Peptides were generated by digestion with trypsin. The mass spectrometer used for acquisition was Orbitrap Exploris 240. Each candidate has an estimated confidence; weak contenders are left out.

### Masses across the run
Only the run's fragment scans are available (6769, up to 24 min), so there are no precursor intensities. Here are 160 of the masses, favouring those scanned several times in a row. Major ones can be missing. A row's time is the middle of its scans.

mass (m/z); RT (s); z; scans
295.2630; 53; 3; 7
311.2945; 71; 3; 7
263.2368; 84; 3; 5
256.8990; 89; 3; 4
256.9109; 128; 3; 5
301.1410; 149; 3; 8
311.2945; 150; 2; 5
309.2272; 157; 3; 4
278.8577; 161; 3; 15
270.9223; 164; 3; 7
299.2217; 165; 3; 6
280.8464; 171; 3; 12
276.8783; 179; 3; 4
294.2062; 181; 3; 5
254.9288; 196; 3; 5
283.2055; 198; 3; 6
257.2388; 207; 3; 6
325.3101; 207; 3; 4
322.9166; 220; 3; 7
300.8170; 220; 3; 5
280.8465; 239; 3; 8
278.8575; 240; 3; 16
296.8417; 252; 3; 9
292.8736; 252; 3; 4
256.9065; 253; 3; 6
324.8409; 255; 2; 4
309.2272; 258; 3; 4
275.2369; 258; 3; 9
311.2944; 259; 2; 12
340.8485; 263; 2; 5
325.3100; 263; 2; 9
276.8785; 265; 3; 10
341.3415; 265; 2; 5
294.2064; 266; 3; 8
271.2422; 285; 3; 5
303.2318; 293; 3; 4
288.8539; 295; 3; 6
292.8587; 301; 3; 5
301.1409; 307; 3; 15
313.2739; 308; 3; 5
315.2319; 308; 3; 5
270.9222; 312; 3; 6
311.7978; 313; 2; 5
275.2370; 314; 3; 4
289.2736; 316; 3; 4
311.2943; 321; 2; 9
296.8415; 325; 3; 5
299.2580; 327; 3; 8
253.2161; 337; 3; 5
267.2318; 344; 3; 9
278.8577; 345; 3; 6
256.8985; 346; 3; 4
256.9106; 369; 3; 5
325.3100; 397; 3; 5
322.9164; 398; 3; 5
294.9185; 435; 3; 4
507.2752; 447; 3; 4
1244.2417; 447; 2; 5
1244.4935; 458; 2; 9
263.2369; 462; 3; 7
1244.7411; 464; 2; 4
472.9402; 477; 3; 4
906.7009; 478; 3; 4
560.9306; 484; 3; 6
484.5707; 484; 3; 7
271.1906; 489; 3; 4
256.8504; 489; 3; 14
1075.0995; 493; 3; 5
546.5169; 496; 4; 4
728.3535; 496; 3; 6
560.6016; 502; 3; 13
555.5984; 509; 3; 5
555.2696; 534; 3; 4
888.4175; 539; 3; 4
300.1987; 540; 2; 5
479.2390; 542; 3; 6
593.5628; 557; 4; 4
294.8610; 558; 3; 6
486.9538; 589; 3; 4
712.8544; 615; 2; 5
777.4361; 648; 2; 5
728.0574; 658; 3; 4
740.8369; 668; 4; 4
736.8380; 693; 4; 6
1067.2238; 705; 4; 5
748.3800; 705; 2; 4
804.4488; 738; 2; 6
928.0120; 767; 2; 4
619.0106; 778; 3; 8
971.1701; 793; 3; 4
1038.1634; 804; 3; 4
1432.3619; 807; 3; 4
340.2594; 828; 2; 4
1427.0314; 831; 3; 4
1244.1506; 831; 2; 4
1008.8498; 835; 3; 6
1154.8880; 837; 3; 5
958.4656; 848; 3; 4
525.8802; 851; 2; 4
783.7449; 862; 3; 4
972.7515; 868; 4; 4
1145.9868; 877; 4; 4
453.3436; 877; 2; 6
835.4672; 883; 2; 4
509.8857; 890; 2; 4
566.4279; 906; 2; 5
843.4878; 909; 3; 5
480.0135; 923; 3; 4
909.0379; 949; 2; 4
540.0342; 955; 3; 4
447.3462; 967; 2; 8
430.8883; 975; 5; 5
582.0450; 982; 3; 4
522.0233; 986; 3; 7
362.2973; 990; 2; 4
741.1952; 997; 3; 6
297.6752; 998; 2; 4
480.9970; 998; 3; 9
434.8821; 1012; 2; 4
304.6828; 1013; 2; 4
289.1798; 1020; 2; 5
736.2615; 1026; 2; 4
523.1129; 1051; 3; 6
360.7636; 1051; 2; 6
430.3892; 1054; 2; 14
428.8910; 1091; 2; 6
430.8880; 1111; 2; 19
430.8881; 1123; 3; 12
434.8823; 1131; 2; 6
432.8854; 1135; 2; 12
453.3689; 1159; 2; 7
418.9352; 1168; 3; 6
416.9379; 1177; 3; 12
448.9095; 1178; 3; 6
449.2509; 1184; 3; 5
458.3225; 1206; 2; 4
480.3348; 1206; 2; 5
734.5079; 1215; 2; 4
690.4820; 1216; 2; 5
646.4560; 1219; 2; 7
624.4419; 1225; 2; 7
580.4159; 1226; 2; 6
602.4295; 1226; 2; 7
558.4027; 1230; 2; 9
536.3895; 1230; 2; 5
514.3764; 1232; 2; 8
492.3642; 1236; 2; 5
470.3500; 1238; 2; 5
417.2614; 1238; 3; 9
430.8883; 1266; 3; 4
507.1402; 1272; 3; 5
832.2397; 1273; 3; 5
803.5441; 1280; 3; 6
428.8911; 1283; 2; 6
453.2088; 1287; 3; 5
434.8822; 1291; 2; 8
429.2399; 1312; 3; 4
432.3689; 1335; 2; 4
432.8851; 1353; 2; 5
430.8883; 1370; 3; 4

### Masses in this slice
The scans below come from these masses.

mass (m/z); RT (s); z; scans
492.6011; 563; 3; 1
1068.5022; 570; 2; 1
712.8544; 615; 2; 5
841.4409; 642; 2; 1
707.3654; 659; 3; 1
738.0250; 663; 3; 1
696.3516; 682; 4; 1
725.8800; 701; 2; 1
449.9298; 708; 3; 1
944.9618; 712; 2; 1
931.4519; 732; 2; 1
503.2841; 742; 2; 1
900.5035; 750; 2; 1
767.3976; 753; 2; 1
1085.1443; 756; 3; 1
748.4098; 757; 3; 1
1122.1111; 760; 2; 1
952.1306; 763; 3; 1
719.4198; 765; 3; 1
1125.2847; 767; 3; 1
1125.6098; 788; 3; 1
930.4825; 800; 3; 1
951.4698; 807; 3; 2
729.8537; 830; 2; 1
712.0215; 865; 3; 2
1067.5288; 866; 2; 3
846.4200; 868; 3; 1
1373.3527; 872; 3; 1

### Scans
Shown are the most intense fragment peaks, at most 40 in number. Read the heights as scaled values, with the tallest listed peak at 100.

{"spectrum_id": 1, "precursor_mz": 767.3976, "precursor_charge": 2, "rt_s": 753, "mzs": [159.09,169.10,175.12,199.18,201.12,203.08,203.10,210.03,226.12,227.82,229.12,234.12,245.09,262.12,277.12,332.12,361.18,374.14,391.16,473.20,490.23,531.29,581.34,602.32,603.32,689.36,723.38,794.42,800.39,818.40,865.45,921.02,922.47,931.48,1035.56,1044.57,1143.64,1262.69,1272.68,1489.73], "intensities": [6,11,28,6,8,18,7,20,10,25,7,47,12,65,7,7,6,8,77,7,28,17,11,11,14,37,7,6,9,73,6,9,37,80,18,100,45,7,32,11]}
Rank 1: NFEVLIESAGLADR - confident, 99%
What each peak is: 175.12: y1 | 201.12: EV-CO internal | 229.12: EV internal | 234.12: a2 | 245.09: b2-NH3 | 262.12: b2 | 277.12: FE internal | 361.18: y3 | 374.14: b3-NH3 | 391.16: b3 | 473.20: b4-NH3 | 490.23: b4 | 531.29: y5 | 602.32: y6 | 603.32: b5 | 689.36: y7 | 800.39: y8-H2O | 818.40: y8 | 931.48: y9 | 1044.57: y10 | 1143.64: y11 | 1272.68: y12
Apparently also in the isolation window: SALGGLIGAAAGYGLSR, 2+, precursor 767.42. Ions: 723.38: y7 | 794.42: y8 | 865.45: y9 | 922.47: y10 | 1035.56: y11 | 1262.69: y14

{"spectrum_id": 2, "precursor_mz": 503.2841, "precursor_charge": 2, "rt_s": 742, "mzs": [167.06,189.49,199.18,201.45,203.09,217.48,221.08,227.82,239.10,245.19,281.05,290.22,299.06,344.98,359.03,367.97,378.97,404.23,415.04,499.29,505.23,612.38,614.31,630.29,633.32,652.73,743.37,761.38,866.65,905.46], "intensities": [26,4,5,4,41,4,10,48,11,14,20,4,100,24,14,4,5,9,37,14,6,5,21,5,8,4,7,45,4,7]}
Rank 1: GAKLEDFLI - probable, 90%
What each peak is: 245.19: y2 | 499.29: b5 | 614.31: b6 | 743.37: b7-H2O | 761.38: b7

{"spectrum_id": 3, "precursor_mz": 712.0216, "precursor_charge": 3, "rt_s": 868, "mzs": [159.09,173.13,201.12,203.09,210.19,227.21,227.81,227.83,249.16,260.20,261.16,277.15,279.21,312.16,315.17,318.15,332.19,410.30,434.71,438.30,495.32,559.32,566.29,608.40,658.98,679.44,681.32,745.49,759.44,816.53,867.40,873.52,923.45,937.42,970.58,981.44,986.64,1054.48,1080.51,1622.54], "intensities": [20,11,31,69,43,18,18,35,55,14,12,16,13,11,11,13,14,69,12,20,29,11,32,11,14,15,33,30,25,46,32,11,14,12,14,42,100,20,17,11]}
Rank 1: YISTFLESLVNWDYANAK - probable, 90%
What each peak is: 159.09: imm(W) | 201.12: y2-NH3 | 249.16: a2 | 277.15: b2 | 315.17: y3-NH3 | 332.19: y3 | 566.29: y5 | 681.32: y6 | 867.40: y7 | 923.45: b8-H2O | 981.44: y8 | 1080.51: y9

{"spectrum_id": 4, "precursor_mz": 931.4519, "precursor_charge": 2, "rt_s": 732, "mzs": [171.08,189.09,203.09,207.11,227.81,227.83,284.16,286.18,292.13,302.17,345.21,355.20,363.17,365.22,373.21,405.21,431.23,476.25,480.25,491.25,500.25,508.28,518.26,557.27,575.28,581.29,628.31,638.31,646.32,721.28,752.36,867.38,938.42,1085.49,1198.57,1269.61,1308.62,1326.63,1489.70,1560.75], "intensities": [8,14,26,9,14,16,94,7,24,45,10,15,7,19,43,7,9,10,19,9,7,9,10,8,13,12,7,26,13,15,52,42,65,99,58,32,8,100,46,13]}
Rank 1: STLAYGALFADNGTDFAK - confident, 99%
What each peak is: 171.08: b2-H2O | 189.09: b2 | 284.16: b3-H2O | 286.18: TLA internal | 292.13: AYG internal | 302.17: b3 | 345.21: a4 | 355.20: b4-H2O | 363.17: AYGA internal | 365.22: y3 | 373.21: b4 | 405.21: LAYG internal | 480.25: y4 | 518.26: b5-H2O | 575.28: b6-H2O | 581.29: y5 | 638.31: y6 | 646.32: b7-H2O | 752.36: y7 | 867.38: y8 | 938.42: y9 | 1085.49: y10 | 1198.57: y11 | 1269.61: y12 | 1308.62: y13-H2O | 1326.63: y13 | 1489.70: y14

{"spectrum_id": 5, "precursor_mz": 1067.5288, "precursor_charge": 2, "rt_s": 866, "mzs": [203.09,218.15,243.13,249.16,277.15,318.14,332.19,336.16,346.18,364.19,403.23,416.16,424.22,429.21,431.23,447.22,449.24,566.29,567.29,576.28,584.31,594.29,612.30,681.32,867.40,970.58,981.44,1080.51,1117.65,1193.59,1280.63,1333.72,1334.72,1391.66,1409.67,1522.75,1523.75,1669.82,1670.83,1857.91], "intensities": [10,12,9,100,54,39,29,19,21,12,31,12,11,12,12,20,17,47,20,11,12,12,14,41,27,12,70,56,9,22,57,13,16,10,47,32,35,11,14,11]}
Same neutral mass as scan 3, at another charge and at about the same time. The peaks in common include scan 3's b2, y3, y5, y6, y7, y8 and y9.
Rank 1: YISTFLESLVNWDYANAK - confident, 99%
What each peak is: 218.15: y2 | 243.13: LE internal | 249.16: a2 | 277.15: b2 | 318.14: STF-H2O internal | 332.19: y3 | 336.16: STF internal | 346.18: b3-H2O | 364.19: b3 | 403.23: y4 | 416.16: NWD internal | 447.22: b4-H2O | 449.24: ISTF internal | 566.29: y5 | 584.31: a5 | 594.29: b5-H2O | 612.30: b5 | 681.32: y6 | 867.40: y7 | 981.44: y8 | 1080.51: y9 | 1193.59: y10 | 1280.63: y11 | 1391.66: y12-H2O | 1409.67: y12 | 1522.75: y13 | 1523.75: y13 M+1 | 1669.82: y14 | 1670.83: y14 M+1 | 1857.91: y16

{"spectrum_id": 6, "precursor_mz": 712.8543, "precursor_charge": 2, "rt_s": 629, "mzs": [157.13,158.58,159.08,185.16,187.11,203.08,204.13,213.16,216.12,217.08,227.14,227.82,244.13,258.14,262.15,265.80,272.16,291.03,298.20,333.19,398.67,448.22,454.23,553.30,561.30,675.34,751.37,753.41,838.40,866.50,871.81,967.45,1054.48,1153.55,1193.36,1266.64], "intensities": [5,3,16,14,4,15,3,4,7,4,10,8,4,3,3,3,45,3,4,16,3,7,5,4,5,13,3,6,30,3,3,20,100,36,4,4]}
Rank 1: SALVSEYNIDASR - confident, 99%
What each peak is: 159.08: b2 | 185.16: LV-CO internal | 187.11: VS internal | 213.16: LV internal | 217.08: SE internal | 262.15: y2 | 272.16: b3 | 333.19: y3 | 448.22: y4 | 561.30: y5 | 675.34: y6 | 838.40: y7 | 967.45: y8 | 1054.48: y9 | 1153.55: y10 | 1266.64: y11

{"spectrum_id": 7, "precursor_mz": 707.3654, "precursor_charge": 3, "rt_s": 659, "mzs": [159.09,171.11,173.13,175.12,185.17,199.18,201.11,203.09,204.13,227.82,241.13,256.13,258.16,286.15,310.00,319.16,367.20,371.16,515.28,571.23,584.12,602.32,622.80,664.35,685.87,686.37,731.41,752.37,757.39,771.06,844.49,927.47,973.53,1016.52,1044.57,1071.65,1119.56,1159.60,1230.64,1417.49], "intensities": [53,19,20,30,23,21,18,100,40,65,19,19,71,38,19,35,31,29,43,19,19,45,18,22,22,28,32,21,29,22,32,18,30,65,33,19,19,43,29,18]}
Rank 1: WVAPVKGQYFDNISPVDGK - probable, 90%
What each peak is: 159.09: imm(W) | 201.11: y4-NH3++ | 204.13: y2 | 258.16: a2 | 286.15: b2 | 319.16: y3 | 515.28: y5 | 602.32: y6

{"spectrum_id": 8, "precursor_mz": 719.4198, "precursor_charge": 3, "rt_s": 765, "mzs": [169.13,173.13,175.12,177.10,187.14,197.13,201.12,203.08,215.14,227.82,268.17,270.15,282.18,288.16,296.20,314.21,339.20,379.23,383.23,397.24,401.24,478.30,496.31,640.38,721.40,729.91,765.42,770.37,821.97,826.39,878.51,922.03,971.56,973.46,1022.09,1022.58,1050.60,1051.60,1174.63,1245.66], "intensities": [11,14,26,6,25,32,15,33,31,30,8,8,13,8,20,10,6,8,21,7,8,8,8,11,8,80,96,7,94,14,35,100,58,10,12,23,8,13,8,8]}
Rank 1: ITVSLIAPVALEEGTRFAIR - probable, 90%
What each peak is: 173.13: TV-CO internal | 175.12: y1 | 187.14: a2 | 197.13: b2-H2O | 201.12: TV internal | 215.14: b2 | 268.17: APV internal | 270.15: TVS-H2O internal | 282.18: IAP internal | 288.16: TVS internal | 296.20: b3-H2O | 314.21: b3 | 339.20: APVA internal | 383.23: b4-H2O | 401.24: b4 | 496.31: b5-H2O | 721.40: y13-NH3++ | 729.91: y13++ | 765.42: y14++ | 821.97: y15++ | 878.51: y16++ | 922.03: y17++ | 971.56: y18++ | 1022.09: y19++ | 1022.58: y19++ M+1 | 1174.63: y10-NH3 | 1245.66: y11-NH3

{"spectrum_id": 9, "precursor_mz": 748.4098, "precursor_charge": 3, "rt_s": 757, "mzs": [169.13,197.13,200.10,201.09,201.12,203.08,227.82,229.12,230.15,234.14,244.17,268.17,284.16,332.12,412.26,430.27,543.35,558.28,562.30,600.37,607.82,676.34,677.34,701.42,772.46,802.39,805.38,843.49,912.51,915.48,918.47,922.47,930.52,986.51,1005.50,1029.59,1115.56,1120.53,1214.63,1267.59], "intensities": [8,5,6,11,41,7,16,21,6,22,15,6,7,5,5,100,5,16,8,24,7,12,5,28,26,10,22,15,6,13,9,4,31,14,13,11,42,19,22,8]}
Rank 1: TKVTENEIAEVVSAATGIPVSK - confident, 99%
What each peak is: 169.13: PV-CO internal | 197.13: PV internal | 201.09: AE internal | 201.12: VT internal | 230.15: b2 | 234.14: y2 | 268.17: GIP internal | 284.16: PVS internal | 412.26: b4-H2O | 430.27: b4 | 543.35: y5 | 558.28: b10++ | 600.37: y6 | 607.82: b11++ | 701.42: y7 | 772.46: y8 | 802.39: b7 | 843.49: y9 | 912.51: y10-H2O | 915.48: b8 | 930.52: y10 | 986.51: b9 | 1029.59: y11 | 1115.56: b10 | 1214.63: b11
Apparently also in the isolation window: DLFDSIENGNFPK, 2+, precursor 748.36. Ions: 229.12: b2 | 244.17: y2 | 562.30: y5 | 676.34: y6 | 805.38: y7 | 918.47: y8 | 1005.50: y9 | 1120.53: y10 | 1267.59: y11

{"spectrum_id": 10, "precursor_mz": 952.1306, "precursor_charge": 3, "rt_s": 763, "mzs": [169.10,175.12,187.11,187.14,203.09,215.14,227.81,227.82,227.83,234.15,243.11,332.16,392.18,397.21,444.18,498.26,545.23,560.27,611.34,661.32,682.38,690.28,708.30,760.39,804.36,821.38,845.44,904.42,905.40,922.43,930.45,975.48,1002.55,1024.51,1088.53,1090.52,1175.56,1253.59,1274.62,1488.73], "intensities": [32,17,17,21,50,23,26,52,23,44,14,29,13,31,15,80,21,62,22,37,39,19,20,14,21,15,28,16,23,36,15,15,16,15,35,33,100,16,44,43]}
Rank 1: NSNQTYITPAYIDVVSNEYAITYSK - confident, 99%
What each peak is: 169.10: PA internal | 187.11: VS internal | 187.14: IT-CO internal | 215.14: IT internal | 234.15: y2 | 243.11: NQ internal | 332.16: PAY internal | 392.18: YID internal | 397.21: y3 | 444.18: b4 | 498.26: y4 | 545.23: b5 | 560.27: PAYID internal | 611.34: y5 | 682.38: y6 | 690.28: b6-H2O | 708.30: b6 | 804.36: b7-NH3 | 821.38: b7 | 845.44: y7 | 904.42: b8-H2O | 905.40: b8-NH3 | 922.43: b8 | 1088.53: y9 | 1090.52: b10 | 1175.56: y10 | 1253.59: b11 | 1274.62: y11 | 1488.73: y13

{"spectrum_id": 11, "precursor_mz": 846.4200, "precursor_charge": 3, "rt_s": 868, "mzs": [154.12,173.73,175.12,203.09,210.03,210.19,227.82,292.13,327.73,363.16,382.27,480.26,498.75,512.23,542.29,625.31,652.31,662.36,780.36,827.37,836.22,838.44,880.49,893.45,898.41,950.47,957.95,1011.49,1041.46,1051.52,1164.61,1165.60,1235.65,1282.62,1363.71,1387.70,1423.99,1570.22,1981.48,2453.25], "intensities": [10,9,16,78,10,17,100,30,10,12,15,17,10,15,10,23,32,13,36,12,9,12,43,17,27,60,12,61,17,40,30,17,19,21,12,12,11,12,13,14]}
Rank 1: TAAHMISDAIYQALTGIQGDFTGR - confident, 99%
What each peak is: 175.12: y1 | 292.13: YQ internal | 363.16: YQA internal | 480.26: y4 | 512.23: b5 | 625.31: b6 | 652.31: y6 | 780.36: y7 | 827.37: b8 | 893.45: y8 | 898.41: b9 | 950.47: y9 | 1011.49: b10 | 1051.52: y10 | 1164.61: y11 | 1235.65: y12 | 1363.71: y13

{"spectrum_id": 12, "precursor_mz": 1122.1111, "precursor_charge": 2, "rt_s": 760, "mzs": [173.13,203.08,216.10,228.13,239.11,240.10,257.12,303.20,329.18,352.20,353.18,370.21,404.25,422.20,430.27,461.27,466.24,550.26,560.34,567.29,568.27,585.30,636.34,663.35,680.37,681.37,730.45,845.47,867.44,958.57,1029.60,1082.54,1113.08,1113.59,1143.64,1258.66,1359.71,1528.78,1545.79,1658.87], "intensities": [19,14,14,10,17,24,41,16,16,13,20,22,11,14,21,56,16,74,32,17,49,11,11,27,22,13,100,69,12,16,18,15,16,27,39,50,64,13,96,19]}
Rank 1: TKVTENEIAEVVSAATGIPVSK - possible, 60%; else QIQNLEQELGILLFERGSR - unlikely, 5%
The evidence is split between these peptides.
What each peak is, assuming the first: 430.27: b4 | 1029.60: y11 | 1113.59: prec-NH3++
Apparently also in the isolation window: QQLNTIWTDNAIDGLVGTGVK, 2+, precursor 1122.09. Ions: 257.12: b2 | 303.20: y3 | 370.21: b3 | 404.25: y4 | 461.27: y5 | 560.34: y6 | 585.30: b5 | 730.45: y8 | 845.47: y9 | 1143.64: y12 | 1258.66: y13 | 1359.71: y14 | 1545.79: y15 | 1658.87: y16

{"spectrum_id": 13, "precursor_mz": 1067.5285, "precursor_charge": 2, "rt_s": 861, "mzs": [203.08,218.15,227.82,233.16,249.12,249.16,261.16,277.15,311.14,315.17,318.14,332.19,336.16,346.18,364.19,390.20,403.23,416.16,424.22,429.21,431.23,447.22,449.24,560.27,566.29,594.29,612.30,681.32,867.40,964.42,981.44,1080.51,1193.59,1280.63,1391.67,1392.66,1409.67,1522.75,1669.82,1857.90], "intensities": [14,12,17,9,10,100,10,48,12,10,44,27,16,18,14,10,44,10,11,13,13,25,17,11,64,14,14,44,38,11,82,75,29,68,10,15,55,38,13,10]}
Same neutral mass as scan 3, in a different charge state and at about the same time. Recurring here: that scan's b2, y3, y5, y6, y7, y8 and y9.
Rank 1: YISTFLESLVNWDYANAK - confident, 99%
What each peak is: 218.15: y2 | 233.16: FL-CO internal | 249.12: TF internal | 249.16: a2 | 261.16: FL internal | 277.15: b2 | 315.17: y3-NH3 | 318.14: STF-H2O internal | 332.19: y3 | 336.16: STF internal | 346.18: b3-H2O | 364.19: b3 | 390.20: FLE internal | 403.23: y4 | 416.16: NWD internal | 447.22: b4-H2O | 449.24: ISTF internal | 566.29: y5 | 594.29: b5-H2O | 612.30: b5 | 681.32: y6 | 867.40: y7 | 964.42: y8-NH3 | 981.44: y8 | 1080.51: y9 | 1193.59: y10 | 1280.63: y11 | 1391.67: y12-H2O | 1409.67: y12 | 1522.75: y13 | 1669.82: y14 | 1857.90: y16

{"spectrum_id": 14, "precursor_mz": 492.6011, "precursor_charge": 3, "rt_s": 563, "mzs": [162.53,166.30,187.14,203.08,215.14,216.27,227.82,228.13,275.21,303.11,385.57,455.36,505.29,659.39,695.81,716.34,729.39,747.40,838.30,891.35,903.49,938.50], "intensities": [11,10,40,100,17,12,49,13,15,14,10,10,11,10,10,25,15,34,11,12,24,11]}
Rank 1: ITINMGVGAASADKK - probable, 90%
What each peak is: 187.14: a2 | 215.14: b2 | 228.13: VGA internal | 275.21: y2 | 303.11: NMG internal | 747.40: y8 | 903.49: y10

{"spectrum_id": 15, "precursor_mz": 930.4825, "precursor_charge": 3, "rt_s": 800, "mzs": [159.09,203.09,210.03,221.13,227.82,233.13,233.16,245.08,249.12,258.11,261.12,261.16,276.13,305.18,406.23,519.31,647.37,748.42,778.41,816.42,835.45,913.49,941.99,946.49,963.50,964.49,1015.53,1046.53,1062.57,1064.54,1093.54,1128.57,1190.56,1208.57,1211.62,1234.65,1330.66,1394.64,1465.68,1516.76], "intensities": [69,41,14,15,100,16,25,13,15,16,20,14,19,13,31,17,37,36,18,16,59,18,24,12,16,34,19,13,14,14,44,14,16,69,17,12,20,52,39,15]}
Rank 1: IFQEEIFGPVLSVTTFKDYDEAIK - probable, 90%
What each peak is: 233.16: a2 | 261.16: b2 | 913.49: y16++ | 941.99: y17++ | 963.50: y8-H2O | 964.49: b8 | 1015.53: y18++ | 1128.57: y9 | 1211.62: y10-H2O | 1330.66: y11 | 1516.76: y13

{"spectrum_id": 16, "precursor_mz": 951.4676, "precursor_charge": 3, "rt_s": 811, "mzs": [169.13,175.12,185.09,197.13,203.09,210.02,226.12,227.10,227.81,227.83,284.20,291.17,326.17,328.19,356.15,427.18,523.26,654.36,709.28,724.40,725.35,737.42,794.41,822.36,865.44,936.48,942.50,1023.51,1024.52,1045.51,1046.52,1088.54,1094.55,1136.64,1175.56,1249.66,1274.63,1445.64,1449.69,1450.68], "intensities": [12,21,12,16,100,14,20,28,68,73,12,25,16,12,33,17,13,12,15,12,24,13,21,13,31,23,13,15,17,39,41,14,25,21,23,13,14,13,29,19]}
Rank 1: YGMPVQEGILITTPEEASAAFDQISGK - probable, 90%
What each peak is: 203.09: b2-H2O | 284.20: GIL internal | 291.17: y3 | 356.15: PEE internal | 427.18: PEEA internal | 725.35: y14++ | 794.41: y7 | 865.44: y8 | 936.48: y9 | 1023.51: y10 | 1024.52: y20++ | 1088.54: b10 | 1094.55: y11 | 1449.69: y14

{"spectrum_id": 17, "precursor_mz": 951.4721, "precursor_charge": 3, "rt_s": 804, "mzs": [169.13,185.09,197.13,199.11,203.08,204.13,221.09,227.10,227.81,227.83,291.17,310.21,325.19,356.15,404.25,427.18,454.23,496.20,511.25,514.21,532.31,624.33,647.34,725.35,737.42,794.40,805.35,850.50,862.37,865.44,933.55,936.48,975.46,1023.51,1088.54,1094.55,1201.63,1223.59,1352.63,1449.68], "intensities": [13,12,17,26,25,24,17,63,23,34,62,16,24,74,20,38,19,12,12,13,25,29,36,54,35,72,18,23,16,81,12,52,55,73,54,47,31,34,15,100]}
Same precursor as scan 16 and at about the same time. The peaks in common include scan 16's y3, y7, y8, y9, y10, y11, y14 and y14++.
Rank 1: YGMPVQEGILITTPEEASAAFDQISGK - confident, 99%
What each peak is: 169.13: PV-CO internal | 197.13: PV internal | 199.11: TP internal | 203.08: b2-H2O | 204.13: y2 | 221.09: b2 | 227.10: PE internal | 291.17: y3 | 325.19: PVQ internal | 356.15: PEE internal | 404.25: y4 | 427.18: PEEA internal | 454.23: PVQE internal | 511.25: PVQEG internal | 514.21: PEEAS internal | 532.31: y5 | 624.33: PVQEGI internal | 647.34: y6 | 725.35: y14++ | 794.40: y7 | 805.35: b7 | 862.37: b8 | 865.44: y8 | 936.48: y9 | 975.46: b9 | 1023.51: y10 | 1088.54: b10 | 1094.55: y11 | 1201.63: b11 | 1223.59: y12 | 1352.63: y13 | 1449.68: y14

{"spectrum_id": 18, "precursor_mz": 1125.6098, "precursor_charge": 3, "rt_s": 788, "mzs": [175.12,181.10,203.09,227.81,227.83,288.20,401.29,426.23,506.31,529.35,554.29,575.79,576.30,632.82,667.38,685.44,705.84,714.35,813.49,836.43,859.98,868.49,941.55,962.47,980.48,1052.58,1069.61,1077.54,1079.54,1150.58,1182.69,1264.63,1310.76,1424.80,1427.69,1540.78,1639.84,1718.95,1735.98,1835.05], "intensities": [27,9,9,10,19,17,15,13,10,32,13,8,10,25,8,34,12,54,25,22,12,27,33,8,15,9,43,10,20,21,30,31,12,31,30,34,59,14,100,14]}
Rank 1: AIIHAGTGN[+0.9840]GSVANYIVPTLNQLQQQGVQIIR - probable, 95%
What each peak is: 175.12: y1 | 288.20: y2 | 401.29: y3 | 426.23: PTLN internal | 506.31: b5 | 529.35: y4 | 554.29: PTLNQ internal | 575.79: b13++ | 576.30: b13++ M+1 | 632.82: b14++ | 667.38: PTLNQL internal | 685.44: y6 | 714.35: b15++ | 813.49: y7 | 836.43: b9 | 859.98: y15-NH3++ | 868.49: y15++ | 941.55: y8 | 962.47: b11-H2O | 980.48: b11 | 1052.58: y9-NH3 | 1069.61: y9 | 1079.54: b12 | 1150.58: b13 | 1182.69: y10 | 1264.63: b14 | 1310.76: y11 | 1424.80: y12 | 1427.69: b15 | 1540.78: b16 | 1639.84: b17 | 1718.95: y15-NH3 | 1735.98: y15 | 1835.05: y16

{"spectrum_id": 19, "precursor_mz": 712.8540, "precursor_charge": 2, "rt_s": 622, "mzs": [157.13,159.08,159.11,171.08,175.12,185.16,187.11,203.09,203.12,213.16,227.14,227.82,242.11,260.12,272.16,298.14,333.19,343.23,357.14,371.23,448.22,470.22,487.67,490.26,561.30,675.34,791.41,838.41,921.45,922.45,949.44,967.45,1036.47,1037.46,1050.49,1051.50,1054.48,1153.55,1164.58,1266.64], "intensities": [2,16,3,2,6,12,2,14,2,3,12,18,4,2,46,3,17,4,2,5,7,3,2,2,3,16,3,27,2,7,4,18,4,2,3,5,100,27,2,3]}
Same precursor as scan 6 and at about the same time. Shared peaks include that scan's y4, y5, y6, y7, y8, y9, y10 and y11.
Rank 1: SALVSEYNIDASR - confident, 99%
What each peak is: 159.08: b2 | 159.11: VS-CO internal | 175.12: y1 | 185.16: LV-CO internal | 187.11: VS internal | 213.16: LV internal | 272.16: b3 | 333.19: y3 | 343.23: a4 | 371.23: b4 | 448.22: y4 | 561.30: y5 | 675.34: y6 | 838.41: y7 | 949.44: y8-H2O | 967.45: y8 | 1036.47: y9-H2O | 1037.46: y9-NH3 | 1054.48: y9 | 1153.55: y10 | 1266.64: y11

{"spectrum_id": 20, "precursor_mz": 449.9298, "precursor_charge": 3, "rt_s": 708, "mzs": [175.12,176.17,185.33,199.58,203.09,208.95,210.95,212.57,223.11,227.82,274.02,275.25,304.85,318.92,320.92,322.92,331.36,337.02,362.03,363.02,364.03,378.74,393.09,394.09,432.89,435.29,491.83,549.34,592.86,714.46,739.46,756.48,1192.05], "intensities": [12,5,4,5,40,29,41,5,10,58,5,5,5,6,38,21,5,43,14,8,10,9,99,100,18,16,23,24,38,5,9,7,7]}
Rank 1: YSDLIAALGLRR - confident, 99%
What each peak is: 175.12: y1 | 223.11: a2 | 378.74: y7++ | 435.29: y8++ | 491.83: y9++ | 549.34: y10++ | 592.86: y11++ | 739.46: y7-NH3 | 756.48: y7

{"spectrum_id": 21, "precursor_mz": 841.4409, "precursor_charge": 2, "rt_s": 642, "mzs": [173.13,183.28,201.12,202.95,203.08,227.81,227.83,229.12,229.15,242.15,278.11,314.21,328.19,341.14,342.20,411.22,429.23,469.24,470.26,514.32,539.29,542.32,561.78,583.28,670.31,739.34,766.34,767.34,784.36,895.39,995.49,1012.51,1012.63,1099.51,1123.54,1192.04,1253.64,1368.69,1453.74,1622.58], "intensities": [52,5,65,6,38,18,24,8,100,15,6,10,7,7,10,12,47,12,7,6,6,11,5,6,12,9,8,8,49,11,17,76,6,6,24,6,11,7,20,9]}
Rank 1: TVLDIQPENKNSNPL - probable, 90%
What each peak is: 173.13: a2 | 201.12: b2 | 229.12: LD internal | 229.15: y2 | 242.15: IQ internal | 314.21: b3 | 328.19: VLD internal | 341.14: PEN internal | 342.20: LDI internal | 411.22: b4-H2O | 429.23: b4 | 469.24: PENK internal | 470.26: LDIQ internal | 514.32: a5 | 542.32: b5 | 561.78: y10-H2O++ | 583.28: PENKN internal | 670.31: PENKNS internal | 995.49: y9-NH3 | 1012.51: y9 | 1123.54: y10-NH3 | 1253.64: y11

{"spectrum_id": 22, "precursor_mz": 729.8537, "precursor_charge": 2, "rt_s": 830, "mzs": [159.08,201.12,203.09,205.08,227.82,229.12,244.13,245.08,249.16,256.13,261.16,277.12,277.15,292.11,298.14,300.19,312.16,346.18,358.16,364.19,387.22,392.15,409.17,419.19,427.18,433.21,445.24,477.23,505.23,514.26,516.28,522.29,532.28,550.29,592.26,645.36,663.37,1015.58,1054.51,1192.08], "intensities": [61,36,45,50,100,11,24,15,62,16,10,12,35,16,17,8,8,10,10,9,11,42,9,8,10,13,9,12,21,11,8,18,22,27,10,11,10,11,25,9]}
Rank 1: YLSSVLFEDISAD - confident, 99%
What each peak is: 205.08: y2 | 249.16: a2 | 277.15: b2 | 292.11: y3 | 300.19: SVL internal | 346.18: b3-H2O | 358.16: EDI internal | 364.19: b3 | 387.22: LSSV internal | 392.15: FED internal | 433.21: b4-H2O | 505.23: LFED internal | 522.29: a5 | 532.28: b5-H2O | 550.29: b5 | 645.36: b6-H2O | 663.37: b6 | 1054.51: b9

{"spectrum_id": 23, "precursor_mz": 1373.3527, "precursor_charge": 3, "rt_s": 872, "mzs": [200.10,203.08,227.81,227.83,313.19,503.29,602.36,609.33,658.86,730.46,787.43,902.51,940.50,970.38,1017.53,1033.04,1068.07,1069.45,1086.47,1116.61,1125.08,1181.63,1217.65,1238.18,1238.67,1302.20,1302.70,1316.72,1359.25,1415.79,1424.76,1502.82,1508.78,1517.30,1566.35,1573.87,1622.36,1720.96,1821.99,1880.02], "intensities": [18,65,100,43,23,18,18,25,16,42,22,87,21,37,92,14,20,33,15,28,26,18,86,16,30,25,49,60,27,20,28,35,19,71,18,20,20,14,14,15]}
Rank 1: QAIDDDSNQVGQMLGALLNAGQGTFASVVTVN[+0.9840]GDKVQVTR - confident, 99%
What each peak is: 200.10: b2 | 313.19: b3 | 503.29: y4 | 602.36: y5 | 609.33: y11++ | 658.86: y12++ | 730.46: y6 | 787.43: y15++ | 902.51: y8 | 970.38: b9-NH3 | 1017.53: y9 | 1068.07: y21++ | 1069.45: b10-NH3 | 1086.47: b10 | 1116.61: y10 | 1125.08: y22++ | 1181.63: y23++ | 1217.65: y11 | 1238.18: y24++ | 1238.67: y24++ M+1 | 1302.20: y26++ | 1302.70: y26++ M+1 | 1316.72: y12 | 1415.79: y13 | 1502.82: y14 | 1566.35: y31++ | 1573.87: y15 | 1821.99: y17

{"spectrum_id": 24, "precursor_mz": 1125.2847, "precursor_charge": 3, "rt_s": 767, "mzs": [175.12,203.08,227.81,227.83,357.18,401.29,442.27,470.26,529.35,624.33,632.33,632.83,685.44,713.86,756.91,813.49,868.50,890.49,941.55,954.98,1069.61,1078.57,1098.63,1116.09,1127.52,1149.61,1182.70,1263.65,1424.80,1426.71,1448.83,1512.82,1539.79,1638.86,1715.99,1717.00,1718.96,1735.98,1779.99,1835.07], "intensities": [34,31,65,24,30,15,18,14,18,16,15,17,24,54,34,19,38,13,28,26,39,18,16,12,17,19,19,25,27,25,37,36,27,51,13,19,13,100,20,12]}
Relative to scan 18, the neutral mass is about 0.98 Da lighter. The peaks in common include that scan's y6, y7, y8, y9, y10, y12, y15 and y15++. Moved by the same mass, divided by the ion's charge: that scan's b12 to 1078.57, b13 to 1149.61, b14 to 1263.65, b14++ to 632.33, b15 to 1426.71.
Rank 1: AIIHAGTGNGSVANYIVPTLNQLQQQGVQIIR - probable, 90%
What each peak is: 175.12: y1 | 401.29: y3 | 529.35: y4 | 632.33: b14++ | 632.83: b14++ M+1 | 685.44: y6 | 713.86: b15++ | 813.49: y7 | 868.50: y15++ | 941.55: y8 | 1069.61: y9 | 1078.57: b12 | 1149.61: b13 | 1182.70: y10 | 1263.65: b14 | 1424.80: y12 | 1426.71: b15 | 1539.79: b16 | 1638.86: b17 | 1718.96: y15-NH3 | 1735.98: y15

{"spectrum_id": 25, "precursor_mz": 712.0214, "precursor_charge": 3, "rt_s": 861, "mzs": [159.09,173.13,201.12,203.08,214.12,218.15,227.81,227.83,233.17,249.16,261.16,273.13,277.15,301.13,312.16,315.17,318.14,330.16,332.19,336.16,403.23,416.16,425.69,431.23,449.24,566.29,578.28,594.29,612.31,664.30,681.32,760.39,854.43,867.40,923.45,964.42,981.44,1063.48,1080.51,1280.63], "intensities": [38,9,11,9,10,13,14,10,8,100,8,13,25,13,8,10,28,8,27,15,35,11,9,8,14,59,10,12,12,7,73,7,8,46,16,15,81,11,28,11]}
The same neutral mass as scan 13, at another charge and at about the same time. Shared peaks include that scan's y3, y4, y5, y6, y7, y8, y9 and y11.
Rank 1: YISTFLESLVNWDYANAK - confident, 99%
What each peak is: 159.09: imm(W) | 201.12: y2-NH3 | 214.12: VN internal | 218.15: y2 | 233.17: FL-CO internal | 249.16: a2 | 261.16: FL internal | 273.13: NW-CO internal | 277.15: b2 | 301.13: NW internal | 312.16: LES-H2O internal | 315.17: y3-NH3 | 318.14: STF-H2O internal | 330.16: LES internal | 332.19: y3 | 336.16: STF internal | 403.23: y4 | 416.16: NWD internal | 425.69: y7-NH3++ | 449.24: ISTF internal | 566.29: y5 | 594.29: b5-H2O | 612.31: b5 | 664.30: y6-NH3 | 681.32: y6 | 854.43: b7 | 867.40: y7 | 923.45: b8-H2O | 964.42: y8-NH3 | 981.44: y8 | 1063.48: y9-NH3 | 1080.51: y9 | 1280.63: y11

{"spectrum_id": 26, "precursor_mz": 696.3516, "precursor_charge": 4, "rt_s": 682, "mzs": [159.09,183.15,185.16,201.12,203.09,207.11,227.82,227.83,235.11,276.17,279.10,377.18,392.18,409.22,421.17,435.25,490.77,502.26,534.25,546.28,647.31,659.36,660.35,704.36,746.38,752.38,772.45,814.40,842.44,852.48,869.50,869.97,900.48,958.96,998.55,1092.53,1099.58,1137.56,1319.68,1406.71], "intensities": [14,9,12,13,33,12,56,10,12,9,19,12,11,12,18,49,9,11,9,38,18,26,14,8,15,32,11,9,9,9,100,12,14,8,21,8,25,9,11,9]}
Rank 1: AAYDLVFKGGEQPSGYTEPLLHAYR - confident, 99%
What each peak is: 207.11: AY-CO internal | 235.11: AY internal | 276.17: FK internal | 279.10: YD internal | 392.18: YDL internal | 409.22: y3 | 421.17: b4 | 435.25: y7++ | 490.77: y8-H2O++ | 534.25: b5 | 546.28: y4 | 659.36: y5 | 660.35: y11++ | 752.38: y13++ | 772.45: y6 | 852.48: y7-NH3 | 869.50: y7 | 998.55: y8 | 1099.58: y9 | 1319.68: y11 | 1406.71: y12

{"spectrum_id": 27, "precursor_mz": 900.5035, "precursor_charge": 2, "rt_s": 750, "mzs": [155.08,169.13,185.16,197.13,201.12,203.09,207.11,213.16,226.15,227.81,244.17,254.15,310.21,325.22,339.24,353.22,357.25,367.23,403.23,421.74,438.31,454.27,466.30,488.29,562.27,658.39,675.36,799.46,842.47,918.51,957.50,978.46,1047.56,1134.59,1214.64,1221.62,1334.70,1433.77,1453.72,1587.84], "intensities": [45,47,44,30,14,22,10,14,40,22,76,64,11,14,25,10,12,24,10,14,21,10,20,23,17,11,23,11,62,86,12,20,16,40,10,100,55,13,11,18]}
Rank 1: IVGPVLSSEPYGIMLPK - confident, 99%
What each peak is: 155.08: GP internal | 169.13: PV-CO internal | 185.16: a2 | 197.13: PV internal | 201.12: LS internal | 213.16: b2 | 226.15: y2-H2O | 244.17: y2 | 254.15: VGP internal | 310.21: PVL internal | 339.24: y3-H2O | 353.22: VGPV internal | 357.25: y3 | 367.23: b4 | 438.31: a5 | 466.30: b5 | 488.29: y4 | 562.27: PYGIM internal | 658.39: y6 | 675.36: PYGIML internal | 918.51: y8 | 1047.56: y9 | 1134.59: y10 | 1221.62: y11 | 1334.70: y12 | 1433.77: y13 | 1587.84: y15

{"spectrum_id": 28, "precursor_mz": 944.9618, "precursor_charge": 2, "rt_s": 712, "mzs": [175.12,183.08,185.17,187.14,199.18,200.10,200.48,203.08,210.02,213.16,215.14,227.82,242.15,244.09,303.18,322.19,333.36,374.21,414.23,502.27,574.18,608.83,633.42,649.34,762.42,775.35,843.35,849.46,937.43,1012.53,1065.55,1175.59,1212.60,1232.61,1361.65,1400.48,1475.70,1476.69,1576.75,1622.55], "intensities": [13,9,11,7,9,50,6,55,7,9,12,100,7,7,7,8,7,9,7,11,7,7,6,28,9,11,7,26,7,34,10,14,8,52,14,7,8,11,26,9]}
Rank 1: AQLTNEGYYSIFGAAGAR - confident, 99%
What each peak is: 175.12: y1 | 183.08: b2-NH3 | 187.14: LT-CO internal | 200.10: b2 | 215.14: LT internal | 242.15: QL internal | 244.09: NE internal | 303.18: y3 | 374.21: y4 | 414.23: b4 | 502.27: y6 | 649.34: y7 | 762.42: y8 | 849.46: y9 | 1012.53: y10 | 1175.59: y11 | 1232.61: y12 | 1361.65: y13 | 1475.70: y14 | 1576.75: y15

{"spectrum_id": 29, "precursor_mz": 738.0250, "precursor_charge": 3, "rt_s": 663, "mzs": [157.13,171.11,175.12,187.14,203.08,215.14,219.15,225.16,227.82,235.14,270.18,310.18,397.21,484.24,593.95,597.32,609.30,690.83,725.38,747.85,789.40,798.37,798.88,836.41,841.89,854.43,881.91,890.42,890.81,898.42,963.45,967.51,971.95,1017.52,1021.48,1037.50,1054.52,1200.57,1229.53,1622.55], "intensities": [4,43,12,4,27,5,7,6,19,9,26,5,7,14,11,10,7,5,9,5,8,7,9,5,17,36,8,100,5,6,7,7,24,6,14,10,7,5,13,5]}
Rank 1: AVVYPSTNYYPYGWGYRR - confident, 99%
What each peak is: 171.11: b2 | 175.12: y1 | 270.18: b3 | 609.30: y9++ | 690.83: y10++ | 747.85: y11++ | 798.37: y12++ | 798.88: y12++ M+1 | 841.89: y13++ | 890.42: y14++ | 971.95: y15++ | 1021.48: y16++ | 1037.50: y8-NH3 | 1054.52: y8

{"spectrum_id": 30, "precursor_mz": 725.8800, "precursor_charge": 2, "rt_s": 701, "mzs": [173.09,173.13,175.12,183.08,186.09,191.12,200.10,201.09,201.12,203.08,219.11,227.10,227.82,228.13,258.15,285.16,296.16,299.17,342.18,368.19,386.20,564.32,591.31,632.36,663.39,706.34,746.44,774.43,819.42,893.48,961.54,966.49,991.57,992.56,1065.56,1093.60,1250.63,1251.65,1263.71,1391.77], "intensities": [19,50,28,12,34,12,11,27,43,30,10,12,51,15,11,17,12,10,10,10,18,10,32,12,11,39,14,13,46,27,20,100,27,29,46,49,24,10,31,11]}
Rank 1: SLGQVFIDSSIER - confident, 99%
What each peak is: 173.13: a2 | 175.12: y1 | 186.09: GQ internal | 201.12: b2 | 228.13: QV internal | 258.15: b3 | 285.16: GQV internal | 299.17: LGQ internal | 368.19: b4-H2O | 386.20: b4 | 591.31: y5 | 706.34: y6 | 819.42: y7 | 966.49: y8 | 1065.56: y9 | 1250.63: y11

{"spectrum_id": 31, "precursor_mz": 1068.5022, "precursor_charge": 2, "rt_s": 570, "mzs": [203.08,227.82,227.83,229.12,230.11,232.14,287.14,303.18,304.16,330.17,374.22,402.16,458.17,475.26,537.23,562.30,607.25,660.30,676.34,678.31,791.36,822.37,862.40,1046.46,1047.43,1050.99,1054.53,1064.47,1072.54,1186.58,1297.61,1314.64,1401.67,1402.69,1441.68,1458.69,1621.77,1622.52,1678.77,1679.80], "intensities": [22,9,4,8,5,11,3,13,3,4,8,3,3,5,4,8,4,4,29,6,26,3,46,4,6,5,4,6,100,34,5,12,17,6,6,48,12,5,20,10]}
Rank 1: IDTQGYGSQNPIADNSTAAGR - confident, 99%
What each peak is: 229.12: b2 | 230.11: TQ internal | 232.14: y2 | 287.14: TQG internal | 303.18: y3 | 330.17: b3 | 374.22: y4 | 402.16: DTQG internal | 475.26: y5 | 562.30: y6 | 660.30: b6-H2O | 676.34: y7 | 678.31: b6 | 791.36: y8 | 822.37: b8 | 862.40: y9 | 1046.46: b10-H2O | 1047.43: b10-NH3 | 1054.53: y11-H2O | 1064.47: b10 | 1072.54: y11 | 1186.58: y12 | 1297.61: y13-NH3 | 1314.64: y13 | 1401.67: y14 | 1458.69: y15 | 1621.77: y16 | 1678.77: y17

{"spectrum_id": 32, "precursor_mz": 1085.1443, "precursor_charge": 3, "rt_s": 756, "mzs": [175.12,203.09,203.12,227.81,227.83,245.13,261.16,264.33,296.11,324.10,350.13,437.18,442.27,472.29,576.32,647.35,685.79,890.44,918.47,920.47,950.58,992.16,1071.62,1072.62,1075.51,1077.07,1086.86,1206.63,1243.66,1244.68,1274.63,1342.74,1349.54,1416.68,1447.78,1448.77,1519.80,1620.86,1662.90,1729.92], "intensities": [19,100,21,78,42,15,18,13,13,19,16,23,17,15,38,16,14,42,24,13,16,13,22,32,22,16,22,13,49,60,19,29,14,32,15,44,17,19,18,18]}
Rank 1: MVEENDFAHFEPFYFSTSNAGGEAPAFGGK - possible, 60%
What each peak is: 203.12: a2 | 261.16: y3 | 576.32: y6 | 647.35: y7 | 890.44: y10 | 1075.51: y12 | 1349.54: b11

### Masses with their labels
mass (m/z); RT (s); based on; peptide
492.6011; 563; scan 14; ITINMGVGAASADKK
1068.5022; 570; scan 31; IDTQGYGSQNPIADNSTAAGR
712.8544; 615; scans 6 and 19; SALVSEYNIDASR
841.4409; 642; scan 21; TVLDIQPENKNSNPL
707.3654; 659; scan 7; WVAPVKGQYFDNISPVDGK
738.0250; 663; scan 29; AVVYPSTNYYPYGWGYRR
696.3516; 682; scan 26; AAYDLVFKGGEQPSGYTEPLLHAYR
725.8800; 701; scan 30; SLGQVFIDSSIER
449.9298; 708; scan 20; YSDLIAALGLRR
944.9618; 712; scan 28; AQLTNEGYYSIFGAAGAR
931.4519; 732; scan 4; STLAYGALFADNGTDFAK
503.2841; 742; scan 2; GAKLEDFLI
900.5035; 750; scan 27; IVGPVLSSEPYGIMLPK
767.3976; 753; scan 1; NFEVLIESAGLADR
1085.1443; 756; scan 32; MVEENDFAHFEPFYFSTSNAGGEAPAFGGK (uncertain)
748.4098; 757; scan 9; TKVTENEIAEVVSAATGIPVSK
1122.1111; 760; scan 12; TKVTENEIAEVVSAATGIPVSK (uncertain)
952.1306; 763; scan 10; NSNQTYITPAYIDVVSNEYAITYSK
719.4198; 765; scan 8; ITVSLIAPVALEEGTRFAIR
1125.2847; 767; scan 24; AIIHAGTGNGSVANYIVPTLNQLQQQGVQIIR
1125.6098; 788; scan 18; AIIHAGTGN[+0.9840]GSVANYIVPTLNQLQQQGVQIIR
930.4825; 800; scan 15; IFQEEIFGPVLSVTTFKDYDEAIK
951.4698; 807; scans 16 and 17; YGMPVQEGILITTPEEASAAFDQISGK
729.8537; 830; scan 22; YLSSVLFEDISAD
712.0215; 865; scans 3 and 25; YISTFLESLVNWDYANAK
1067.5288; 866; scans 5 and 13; YISTFLESLVNWDYANAK
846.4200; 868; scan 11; TAAHMISDAIYQALTGIQGDFTGR
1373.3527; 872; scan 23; QAIDDDSNQVGQMLGALLNAGQGTFASVVTVN[+0.9840]GDKVQVTR